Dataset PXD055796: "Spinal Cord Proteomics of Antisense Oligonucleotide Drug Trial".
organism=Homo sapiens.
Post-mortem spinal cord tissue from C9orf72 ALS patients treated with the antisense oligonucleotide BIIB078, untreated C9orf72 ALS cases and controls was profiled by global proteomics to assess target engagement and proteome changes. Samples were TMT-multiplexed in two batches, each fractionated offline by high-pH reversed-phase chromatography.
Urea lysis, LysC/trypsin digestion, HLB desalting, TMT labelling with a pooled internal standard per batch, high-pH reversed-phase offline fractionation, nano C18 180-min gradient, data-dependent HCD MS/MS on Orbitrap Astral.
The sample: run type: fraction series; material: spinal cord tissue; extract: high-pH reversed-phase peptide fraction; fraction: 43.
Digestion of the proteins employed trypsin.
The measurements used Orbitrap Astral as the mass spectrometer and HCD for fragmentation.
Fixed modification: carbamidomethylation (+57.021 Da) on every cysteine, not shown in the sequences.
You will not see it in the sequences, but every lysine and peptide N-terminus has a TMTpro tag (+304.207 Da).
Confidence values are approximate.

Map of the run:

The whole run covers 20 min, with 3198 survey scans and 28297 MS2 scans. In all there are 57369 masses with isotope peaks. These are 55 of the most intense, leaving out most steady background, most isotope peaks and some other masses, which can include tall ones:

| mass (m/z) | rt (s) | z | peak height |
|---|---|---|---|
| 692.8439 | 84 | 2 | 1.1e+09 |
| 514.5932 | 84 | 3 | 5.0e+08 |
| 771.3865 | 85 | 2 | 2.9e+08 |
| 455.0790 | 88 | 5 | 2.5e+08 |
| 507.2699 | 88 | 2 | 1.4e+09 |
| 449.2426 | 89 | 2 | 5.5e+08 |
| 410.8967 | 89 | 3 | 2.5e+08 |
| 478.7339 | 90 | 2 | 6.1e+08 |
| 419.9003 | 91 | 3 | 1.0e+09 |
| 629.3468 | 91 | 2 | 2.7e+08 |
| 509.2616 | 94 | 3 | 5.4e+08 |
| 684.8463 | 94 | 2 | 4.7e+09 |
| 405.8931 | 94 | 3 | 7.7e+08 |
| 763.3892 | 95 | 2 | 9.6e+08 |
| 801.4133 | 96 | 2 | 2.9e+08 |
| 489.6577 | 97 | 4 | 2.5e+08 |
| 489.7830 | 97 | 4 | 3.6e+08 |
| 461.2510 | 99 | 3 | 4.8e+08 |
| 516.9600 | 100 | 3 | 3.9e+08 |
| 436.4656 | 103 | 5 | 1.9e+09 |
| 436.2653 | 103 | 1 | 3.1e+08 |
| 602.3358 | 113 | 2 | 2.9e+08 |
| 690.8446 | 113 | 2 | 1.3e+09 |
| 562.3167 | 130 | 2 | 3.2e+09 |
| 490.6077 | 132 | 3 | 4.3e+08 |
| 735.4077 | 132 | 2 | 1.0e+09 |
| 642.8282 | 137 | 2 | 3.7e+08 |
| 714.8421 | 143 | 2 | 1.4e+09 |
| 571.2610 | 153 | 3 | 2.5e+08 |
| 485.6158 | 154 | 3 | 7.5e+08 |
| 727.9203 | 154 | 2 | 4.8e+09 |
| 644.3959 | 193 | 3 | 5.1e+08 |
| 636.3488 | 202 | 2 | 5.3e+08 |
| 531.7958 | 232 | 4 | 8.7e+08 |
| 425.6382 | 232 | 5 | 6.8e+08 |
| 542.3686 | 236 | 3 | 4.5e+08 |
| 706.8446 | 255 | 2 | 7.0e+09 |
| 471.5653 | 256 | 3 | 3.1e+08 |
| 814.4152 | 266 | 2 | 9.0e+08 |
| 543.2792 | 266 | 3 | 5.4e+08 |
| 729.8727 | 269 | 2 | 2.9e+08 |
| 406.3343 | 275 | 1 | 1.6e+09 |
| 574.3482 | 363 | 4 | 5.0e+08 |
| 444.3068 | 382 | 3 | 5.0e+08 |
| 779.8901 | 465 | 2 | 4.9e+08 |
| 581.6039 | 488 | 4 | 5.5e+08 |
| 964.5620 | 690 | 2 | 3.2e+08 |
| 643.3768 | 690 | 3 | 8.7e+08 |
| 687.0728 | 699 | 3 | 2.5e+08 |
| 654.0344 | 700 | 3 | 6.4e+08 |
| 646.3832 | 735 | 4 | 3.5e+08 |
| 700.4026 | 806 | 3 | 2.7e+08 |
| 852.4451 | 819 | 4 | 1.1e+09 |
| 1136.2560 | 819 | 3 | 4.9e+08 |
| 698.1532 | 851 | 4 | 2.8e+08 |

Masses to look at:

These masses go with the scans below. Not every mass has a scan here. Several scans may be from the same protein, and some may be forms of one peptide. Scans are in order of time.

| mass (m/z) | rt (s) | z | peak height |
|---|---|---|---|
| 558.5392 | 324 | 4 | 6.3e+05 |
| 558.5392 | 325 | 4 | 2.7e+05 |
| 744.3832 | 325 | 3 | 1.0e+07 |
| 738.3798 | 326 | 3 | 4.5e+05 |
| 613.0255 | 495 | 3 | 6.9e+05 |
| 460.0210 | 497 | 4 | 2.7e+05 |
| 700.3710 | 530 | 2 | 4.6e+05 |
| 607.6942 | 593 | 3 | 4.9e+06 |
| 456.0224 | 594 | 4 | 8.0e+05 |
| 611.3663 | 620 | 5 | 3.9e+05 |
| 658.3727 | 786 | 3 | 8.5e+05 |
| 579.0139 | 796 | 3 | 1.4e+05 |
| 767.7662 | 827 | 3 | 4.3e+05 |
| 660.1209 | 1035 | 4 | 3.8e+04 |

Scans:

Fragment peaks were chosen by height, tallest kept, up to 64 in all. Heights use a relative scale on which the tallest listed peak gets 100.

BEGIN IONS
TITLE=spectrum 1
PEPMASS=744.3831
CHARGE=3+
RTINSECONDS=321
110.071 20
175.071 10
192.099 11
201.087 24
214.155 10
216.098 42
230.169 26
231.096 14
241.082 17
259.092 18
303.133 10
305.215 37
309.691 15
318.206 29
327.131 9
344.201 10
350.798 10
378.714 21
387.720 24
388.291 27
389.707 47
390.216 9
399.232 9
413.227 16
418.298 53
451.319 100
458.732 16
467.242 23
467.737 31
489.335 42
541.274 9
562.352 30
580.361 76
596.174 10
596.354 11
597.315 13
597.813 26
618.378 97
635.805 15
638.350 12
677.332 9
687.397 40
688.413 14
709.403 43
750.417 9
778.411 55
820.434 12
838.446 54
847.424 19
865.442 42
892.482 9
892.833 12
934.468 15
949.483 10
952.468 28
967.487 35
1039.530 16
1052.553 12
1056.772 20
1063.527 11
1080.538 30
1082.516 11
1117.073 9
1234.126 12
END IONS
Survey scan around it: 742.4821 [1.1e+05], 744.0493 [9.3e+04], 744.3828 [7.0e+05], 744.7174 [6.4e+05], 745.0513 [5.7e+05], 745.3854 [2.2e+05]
Call: IAECSSQLAEEEEK (confidence 0.99)
Source protein: Myosin-10 (MYH10, P35580)
Marked peaks: 175.071 [int SS], 201.087 [int AE], 216.098 [int SQ], 231.096 [int EE-CO], 241.082 [int EE-H2O], 259.092 [int EE], 305.215 [intact tag], 418.298 [b1], 451.319 [y1], 489.335 [b2], 562.352 [y2-H2O], 580.361 [y2], 618.378 [b3], 709.403 [y3], 750.417 [a4], 778.411 [b4], 820.434 [y4-H2O], 838.446 [y4], 847.424 [b5-H2O], 865.442 [b5], 934.468 [b6-H2O], 949.483 [y5-H2O], 952.468 [b6], 967.487 [y5], 1080.538 [b7]

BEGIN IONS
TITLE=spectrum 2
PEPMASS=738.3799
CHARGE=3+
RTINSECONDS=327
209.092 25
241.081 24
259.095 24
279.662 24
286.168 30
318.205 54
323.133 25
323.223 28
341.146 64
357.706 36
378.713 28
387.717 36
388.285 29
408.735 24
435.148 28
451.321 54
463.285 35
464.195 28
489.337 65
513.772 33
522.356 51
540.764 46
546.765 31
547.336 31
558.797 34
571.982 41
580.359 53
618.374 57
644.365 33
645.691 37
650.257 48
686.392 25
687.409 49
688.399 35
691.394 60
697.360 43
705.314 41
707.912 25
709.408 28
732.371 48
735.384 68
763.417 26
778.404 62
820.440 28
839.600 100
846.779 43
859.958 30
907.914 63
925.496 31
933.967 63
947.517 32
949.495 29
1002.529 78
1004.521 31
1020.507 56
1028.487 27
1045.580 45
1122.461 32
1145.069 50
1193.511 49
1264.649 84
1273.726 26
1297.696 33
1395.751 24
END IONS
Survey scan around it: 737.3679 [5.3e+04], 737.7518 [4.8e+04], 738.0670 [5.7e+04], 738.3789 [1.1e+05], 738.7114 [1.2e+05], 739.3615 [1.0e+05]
Relative to scan 1, this peptide measures about 18.01 Da lighter. Shared peaks include scan 1's b2, b3, b4, y1, y2 and y3. Shifted by that mass: that scan's y4 to 820.440, y5 to 949.495.
Call: IAECSSQLAEE[Dehydrated]EEK (confidence 0.55); IAECSSQLAEEE[Dehydrated]EK (confidence 0.25); IAECSSQLAE[Dehydrated]EEEK (confidence 0.10)
Positional isomers that this scan does not fully resolve.
Source protein: Myosin-10 (MYH10, P35580)
Marked peaks (best match): 451.321 [y1], 489.337 [b2], 558.797 [y7-NH3(2+)], 580.359 [y2], 618.374 [b3], 691.394 [y3-H2O], 709.408 [y3], 732.371 [prec-H2O(3+)], 778.404 [b4], 820.440 [y4], 949.495 [y5], 1020.507 [y6], 1264.649 [b9]

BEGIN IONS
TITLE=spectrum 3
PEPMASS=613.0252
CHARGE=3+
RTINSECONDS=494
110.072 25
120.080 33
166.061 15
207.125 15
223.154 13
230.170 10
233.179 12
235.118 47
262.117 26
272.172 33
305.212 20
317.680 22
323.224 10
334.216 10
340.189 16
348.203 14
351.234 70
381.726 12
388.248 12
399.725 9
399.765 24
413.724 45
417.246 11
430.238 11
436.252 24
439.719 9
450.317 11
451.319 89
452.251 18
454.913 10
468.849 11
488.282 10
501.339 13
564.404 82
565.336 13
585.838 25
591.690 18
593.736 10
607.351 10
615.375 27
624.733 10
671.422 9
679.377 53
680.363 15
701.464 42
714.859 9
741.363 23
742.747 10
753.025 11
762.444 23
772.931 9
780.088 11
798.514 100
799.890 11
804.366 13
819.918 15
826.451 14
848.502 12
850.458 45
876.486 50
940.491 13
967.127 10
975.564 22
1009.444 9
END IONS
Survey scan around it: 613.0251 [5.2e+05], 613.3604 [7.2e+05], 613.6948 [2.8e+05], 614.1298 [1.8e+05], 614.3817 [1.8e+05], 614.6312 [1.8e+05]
Call: M[Oxidation]LNFNVPHIK (confidence 0.99)
Source protein: Sec1 family domain-containing protein 1 (SCFD1, Q8WVM8)
Marked peaks: 110.072 [imm. H], 120.080 [imm. F], 207.125 [int PH-CO], 235.118 [int PH], 262.117 [int NF], 348.203 [int PHI], 351.234 [y3(2+)], 399.765 [y4(2+)], 451.319 [y1], 452.251 [b1], 501.339 [b2-CH4SO], 564.404 [y2], 565.336 [b2], 607.351 [prec-NH3(3+)], 679.377 [b3], 701.464 [y3], 762.444 [b4-CH4SO], 798.514 [y4], 826.451 [b4], 876.486 [b5-CH4SO], 940.491 [b5], 975.564 [b6-CH4SO]

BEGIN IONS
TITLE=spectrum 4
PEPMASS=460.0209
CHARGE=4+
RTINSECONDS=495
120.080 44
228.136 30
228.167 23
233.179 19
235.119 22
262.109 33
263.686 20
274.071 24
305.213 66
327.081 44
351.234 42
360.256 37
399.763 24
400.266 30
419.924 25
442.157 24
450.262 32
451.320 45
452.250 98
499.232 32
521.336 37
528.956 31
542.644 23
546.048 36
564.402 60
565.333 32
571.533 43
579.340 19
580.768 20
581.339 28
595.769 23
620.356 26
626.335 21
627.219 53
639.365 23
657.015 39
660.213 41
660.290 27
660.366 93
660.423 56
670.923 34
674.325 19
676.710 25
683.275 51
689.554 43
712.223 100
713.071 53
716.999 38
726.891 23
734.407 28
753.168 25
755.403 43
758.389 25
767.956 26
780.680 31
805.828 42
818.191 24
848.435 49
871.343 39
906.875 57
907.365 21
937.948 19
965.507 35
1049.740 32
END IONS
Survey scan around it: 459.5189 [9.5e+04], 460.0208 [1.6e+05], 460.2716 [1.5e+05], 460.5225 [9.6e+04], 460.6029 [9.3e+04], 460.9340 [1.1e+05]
Same neutral mass as scan 3, in a different charge state and at about the same time. Recurring here: that scan's b1, b2, y1, y2, y3(2+) and y4(2+).
Call: M[Oxidation]LNFNVPHIK (confidence 0.90)
Source protein: Sec1 family domain-containing protein 1 (SCFD1, Q8WVM8)
Marked peaks: 120.080 [imm. F], 305.213 [intact tag], 351.234 [y3(2+)], 399.763 [y4(2+)], 451.320 [y1], 452.250 [b1], 564.402 [y2], 565.333 [b2]

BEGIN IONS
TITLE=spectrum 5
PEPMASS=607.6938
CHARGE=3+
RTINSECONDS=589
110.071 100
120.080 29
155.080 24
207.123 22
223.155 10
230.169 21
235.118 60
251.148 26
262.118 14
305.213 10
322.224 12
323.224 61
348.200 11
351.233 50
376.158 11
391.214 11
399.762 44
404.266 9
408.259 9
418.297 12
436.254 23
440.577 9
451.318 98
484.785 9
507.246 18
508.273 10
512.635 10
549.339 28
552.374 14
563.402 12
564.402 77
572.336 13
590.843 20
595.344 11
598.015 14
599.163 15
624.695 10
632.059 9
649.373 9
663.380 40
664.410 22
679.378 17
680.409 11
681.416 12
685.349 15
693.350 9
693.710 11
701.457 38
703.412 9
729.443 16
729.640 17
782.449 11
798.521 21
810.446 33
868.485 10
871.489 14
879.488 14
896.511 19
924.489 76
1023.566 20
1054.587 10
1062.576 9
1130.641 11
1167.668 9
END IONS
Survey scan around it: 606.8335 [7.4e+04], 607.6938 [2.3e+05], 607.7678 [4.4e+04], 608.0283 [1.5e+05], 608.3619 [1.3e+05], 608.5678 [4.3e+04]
Against scan 3, this peptide measures about 15.99 Da lighter. Shared peaks include that scan's y1, y2, y3, y3(2+), y4 and y4(2+). Moved by the same mass: scan 3's b1 to 436.254, b2 to 549.339, b3 to 663.380, b4 to 810.446, b5 to 924.489.
Call: MLNFNVPHIK (confidence 0.99)
Source protein: Sec1 family domain-containing protein 1 (SCFD1, Q8WVM8)
Marked peaks: 110.071 [imm. H], 120.080 [imm. F], 207.123 [int PH-CO], 223.155 [int HI-CO], 235.118 [int PH], 251.148 [int HI], 262.118 [int NF], 305.213 [intact tag], 348.200 [int PHI], 351.233 [y3(2+)], 376.158 [int NFN], 399.762 [y4(2+)], 408.259 [a1], 436.254 [b1], 451.318 [y1], 549.339 [b2], 564.402 [y2], 663.380 [b3], 701.457 [y3], 782.449 [a4], 798.521 [y4], 810.446 [b4], 924.489 [b5], 1023.566 [b6]

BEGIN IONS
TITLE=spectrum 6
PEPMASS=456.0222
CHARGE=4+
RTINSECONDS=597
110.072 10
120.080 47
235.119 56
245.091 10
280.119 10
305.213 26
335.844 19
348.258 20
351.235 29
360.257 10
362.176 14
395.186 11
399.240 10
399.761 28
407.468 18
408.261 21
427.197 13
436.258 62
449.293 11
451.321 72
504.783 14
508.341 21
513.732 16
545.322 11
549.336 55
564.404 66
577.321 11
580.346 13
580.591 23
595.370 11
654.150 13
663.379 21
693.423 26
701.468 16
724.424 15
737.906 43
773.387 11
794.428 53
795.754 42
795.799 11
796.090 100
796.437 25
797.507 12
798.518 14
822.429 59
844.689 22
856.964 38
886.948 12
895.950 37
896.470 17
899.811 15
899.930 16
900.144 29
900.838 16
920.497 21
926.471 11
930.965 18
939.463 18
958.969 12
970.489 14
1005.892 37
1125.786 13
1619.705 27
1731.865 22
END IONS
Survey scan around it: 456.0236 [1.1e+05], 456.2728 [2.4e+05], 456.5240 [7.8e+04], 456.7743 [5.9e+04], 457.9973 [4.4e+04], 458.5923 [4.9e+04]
The same neutral mass as scan 5, in a different charge state and at about the same time. The peaks in common include that scan's b2, b3, y1, y2, y3, y3(2+), y4 and y4(2+).
Call: MLNFNVPHIK (confidence 0.99)
Source protein: Sec1 family domain-containing protein 1 (SCFD1, Q8WVM8)
Marked peaks: 110.072 [imm. H], 120.080 [imm. F], 305.213 [intact tag], 351.235 [y3(2+)], 399.761 [y4(2+)], 408.261 [a1], 436.258 [b1], 449.293 [y5(2+)], 451.321 [y1], 549.336 [b2], 564.404 [y2], 663.379 [b3], 693.423 [y9(2+)], 701.468 [y3], 798.518 [y4]

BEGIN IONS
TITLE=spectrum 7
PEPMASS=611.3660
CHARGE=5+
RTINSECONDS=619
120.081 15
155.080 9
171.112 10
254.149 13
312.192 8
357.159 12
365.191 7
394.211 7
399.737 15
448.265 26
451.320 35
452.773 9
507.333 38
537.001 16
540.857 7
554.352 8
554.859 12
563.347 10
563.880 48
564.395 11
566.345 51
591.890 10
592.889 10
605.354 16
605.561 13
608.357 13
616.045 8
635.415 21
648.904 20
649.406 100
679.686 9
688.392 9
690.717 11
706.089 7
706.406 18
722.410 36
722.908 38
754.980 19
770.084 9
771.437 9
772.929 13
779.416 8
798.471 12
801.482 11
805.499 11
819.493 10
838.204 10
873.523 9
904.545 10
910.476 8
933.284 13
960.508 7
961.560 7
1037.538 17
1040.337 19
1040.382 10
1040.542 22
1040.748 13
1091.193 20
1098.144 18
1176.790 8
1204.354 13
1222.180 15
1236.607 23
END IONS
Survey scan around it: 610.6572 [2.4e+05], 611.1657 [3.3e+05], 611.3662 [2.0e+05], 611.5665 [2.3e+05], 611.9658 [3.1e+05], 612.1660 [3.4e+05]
Call: KYILGNPLTPGVTQGPQIDK picked at isotope +1 (confidence 0.90)
Source protein: Aldehyde dehydrogenase 1A1 (ALDH1A1, P00352)
Marked peaks: 254.149 [int PGV], 312.192 [int PLT], 451.320 [y1], 452.773 [y5(2+)], 507.333 [b3(2+)], 563.880 [b4(2+)], 566.345 [y2], 649.406 [b6(2+)], 722.410 [y11(2+)], 722.908 [y11(2+) M+1], 772.929 [y12(2+)], 873.523 [b11-NH3(2+)], 904.545 [y5], 961.560 [y6]

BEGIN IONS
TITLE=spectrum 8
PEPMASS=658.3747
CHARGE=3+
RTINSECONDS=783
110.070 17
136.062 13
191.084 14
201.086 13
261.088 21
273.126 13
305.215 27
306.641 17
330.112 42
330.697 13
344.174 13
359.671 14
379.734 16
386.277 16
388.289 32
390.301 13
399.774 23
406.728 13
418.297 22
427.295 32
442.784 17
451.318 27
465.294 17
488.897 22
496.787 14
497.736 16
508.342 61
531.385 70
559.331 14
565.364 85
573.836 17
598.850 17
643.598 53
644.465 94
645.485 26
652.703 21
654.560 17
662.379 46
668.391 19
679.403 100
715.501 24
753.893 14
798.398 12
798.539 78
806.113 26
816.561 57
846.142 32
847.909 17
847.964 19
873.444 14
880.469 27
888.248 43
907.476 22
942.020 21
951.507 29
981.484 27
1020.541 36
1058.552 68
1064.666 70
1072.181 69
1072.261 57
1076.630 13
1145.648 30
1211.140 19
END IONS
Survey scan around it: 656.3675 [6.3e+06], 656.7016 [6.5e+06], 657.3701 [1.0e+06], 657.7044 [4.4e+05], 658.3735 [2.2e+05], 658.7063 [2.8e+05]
Call: LLLATMESMNGGK (confidence 0.99)
Source protein: Aldehyde dehydrogenase 1A1 (ALDH1A1, P00352)
Marked peaks: 305.215 [intact tag], 390.301 [a1], 418.297 [b1], 451.318 [y1], 508.342 [y2], 531.385 [b2], 565.364 [y3], 644.465 [b3], 662.379 [y4-NH3], 679.403 [y4], 715.501 [b4], 798.539 [b5-H2O], 1076.630 [b7], 1145.648 [b8-H2O]

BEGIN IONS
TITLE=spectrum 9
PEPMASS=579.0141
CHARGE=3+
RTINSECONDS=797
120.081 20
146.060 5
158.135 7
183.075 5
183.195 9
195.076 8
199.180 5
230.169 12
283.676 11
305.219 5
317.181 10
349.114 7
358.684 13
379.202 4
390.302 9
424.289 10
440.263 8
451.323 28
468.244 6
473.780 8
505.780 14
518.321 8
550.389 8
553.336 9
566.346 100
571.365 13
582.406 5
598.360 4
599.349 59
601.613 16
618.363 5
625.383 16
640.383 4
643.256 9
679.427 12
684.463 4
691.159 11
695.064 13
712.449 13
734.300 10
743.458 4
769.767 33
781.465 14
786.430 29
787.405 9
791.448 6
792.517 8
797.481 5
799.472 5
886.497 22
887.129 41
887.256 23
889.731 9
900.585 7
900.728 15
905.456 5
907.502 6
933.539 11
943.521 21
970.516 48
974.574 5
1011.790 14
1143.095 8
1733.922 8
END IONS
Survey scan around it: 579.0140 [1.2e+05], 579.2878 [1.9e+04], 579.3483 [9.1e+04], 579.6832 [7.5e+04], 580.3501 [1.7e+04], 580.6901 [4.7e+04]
Call: FFLSSGLIDK (confidence 0.99)
Source protein: Transmembrane protein 43 (TMEM43, Q9BTV4)
Marked peaks: 120.081 [imm. F], 283.676 [y2(2+)], 424.289 [a1], 451.323 [y1], 566.346 [y2], 571.365 [a2], 599.349 [b2], 679.427 [y3], 712.449 [b3], 781.465 [b4-H2O], 792.517 [y4], 799.472 [b4], 886.497 [b5], 943.521 [b6]

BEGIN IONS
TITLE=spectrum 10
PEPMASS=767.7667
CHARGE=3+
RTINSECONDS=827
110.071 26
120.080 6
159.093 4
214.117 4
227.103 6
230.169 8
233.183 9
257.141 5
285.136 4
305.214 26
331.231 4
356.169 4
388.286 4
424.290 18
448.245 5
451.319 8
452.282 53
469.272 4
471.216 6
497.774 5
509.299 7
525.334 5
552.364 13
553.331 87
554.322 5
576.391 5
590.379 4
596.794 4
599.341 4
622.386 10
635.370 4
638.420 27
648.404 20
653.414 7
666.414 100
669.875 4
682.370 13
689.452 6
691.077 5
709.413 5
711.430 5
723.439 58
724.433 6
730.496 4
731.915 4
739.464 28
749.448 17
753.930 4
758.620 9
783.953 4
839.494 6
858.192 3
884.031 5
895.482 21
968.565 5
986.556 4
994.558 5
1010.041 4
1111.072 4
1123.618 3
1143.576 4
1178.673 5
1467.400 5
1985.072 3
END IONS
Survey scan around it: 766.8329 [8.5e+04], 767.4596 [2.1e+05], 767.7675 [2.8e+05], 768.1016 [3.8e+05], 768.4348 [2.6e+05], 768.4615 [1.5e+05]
Call: TFEVNVLAHFWTTK (confidence 0.98)
Source protein: Estradiol 17-beta-dehydrogenase 11 (HSD17B11, Q8NBQ5)
Marked peaks: 110.071 [imm. H], 120.080 [imm. F], 159.093 [imm. W], 305.214 [intact tag], 356.169 [int AHF], 451.319 [y1], 471.216 [int HFW], 525.334 [a2], 552.364 [y2], 553.331 [b2], 653.414 [y3], 682.370 [b3], 839.494 [y4], 895.482 [b5], 986.556 [y5], 994.558 [b6], 1123.618 [y6], 1178.673 [b8]

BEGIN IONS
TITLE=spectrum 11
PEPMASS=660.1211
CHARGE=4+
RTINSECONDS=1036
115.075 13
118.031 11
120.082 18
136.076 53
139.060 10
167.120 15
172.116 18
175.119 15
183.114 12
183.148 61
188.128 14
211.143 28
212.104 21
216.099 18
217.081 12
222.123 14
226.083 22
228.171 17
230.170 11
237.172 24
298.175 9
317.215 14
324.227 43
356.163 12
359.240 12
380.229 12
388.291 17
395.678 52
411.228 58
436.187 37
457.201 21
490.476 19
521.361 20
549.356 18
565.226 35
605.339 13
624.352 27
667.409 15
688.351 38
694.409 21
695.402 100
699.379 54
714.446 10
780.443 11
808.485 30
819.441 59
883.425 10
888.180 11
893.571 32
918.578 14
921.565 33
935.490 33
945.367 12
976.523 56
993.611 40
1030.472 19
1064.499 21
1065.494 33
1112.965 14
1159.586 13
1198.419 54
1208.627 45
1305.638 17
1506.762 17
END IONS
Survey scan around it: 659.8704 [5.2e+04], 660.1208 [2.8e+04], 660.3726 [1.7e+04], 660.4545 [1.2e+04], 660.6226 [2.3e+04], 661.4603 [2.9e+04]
Call: TAAFLLPILSQIYSDGPGEALR picked at isotope +1 (confidence 0.90)
Source protein: ATP-dependent RNA helicase DDX3X (DDX3X, O00571)
Marked peaks: 120.082 [imm. F], 136.076 [imm. Y], 175.119 [y1], 212.104 [int GPG], 324.227 [int LLP], 359.240 [y3], 624.352 [y6-H2O], 667.409 [a4], 695.402 [b4], 699.379 [y7], 808.485 [b5], 883.425 [y9-H2O], 893.571 [a6], 921.565 [b6], 1064.499 [y10], 1065.494 [y10 M+1], 1159.586 [y11-H2O], 1305.638 [y12]

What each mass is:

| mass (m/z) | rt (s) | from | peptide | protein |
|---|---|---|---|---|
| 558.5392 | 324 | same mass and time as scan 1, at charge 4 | IAECSSQLAEEEEK | MYH10 |
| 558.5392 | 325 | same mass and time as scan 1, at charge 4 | IAECSSQLAEEEEK | MYH10 |
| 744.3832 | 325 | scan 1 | IAECSSQLAEEEEK | MYH10 |
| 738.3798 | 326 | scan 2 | IAECSSQLAEE[Dehydrated]EEK (site uncertain) | MYH10 |
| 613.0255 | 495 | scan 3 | M[Oxidation]LNFNVPHIK | SCFD1 |
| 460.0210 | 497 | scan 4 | M[Oxidation]LNFNVPHIK | SCFD1 |
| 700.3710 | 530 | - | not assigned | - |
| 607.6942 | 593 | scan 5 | MLNFNVPHIK | SCFD1 |
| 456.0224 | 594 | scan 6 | MLNFNVPHIK | SCFD1 |
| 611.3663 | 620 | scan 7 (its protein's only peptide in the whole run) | KYILGNPLTPGVTQGPQIDK picked at isotope +1 | ALDH1A1 (rests on one peptide) |
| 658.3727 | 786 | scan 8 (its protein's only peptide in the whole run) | LLLATMESMNGGK | ALDH1A1 (rests on one peptide) |
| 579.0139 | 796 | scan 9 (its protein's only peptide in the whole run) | FFLSSGLIDK | TMEM43 (rests on one peptide) |
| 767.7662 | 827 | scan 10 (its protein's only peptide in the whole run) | TFEVNVLAHFWTTK | HSD17B11 (rests on one peptide) |
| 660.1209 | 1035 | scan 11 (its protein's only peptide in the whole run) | TAAFLLPILSQIYSDGPGEALR picked at isotope +1 | DDX3X (rests on one peptide) |

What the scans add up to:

- Scans 7 and 8: 2 peptides of Aldehyde dehydrogenase 1A1 (ALDH1A1, P00352). These scans cover residues 101-113 and 329-348 of its 501 residues.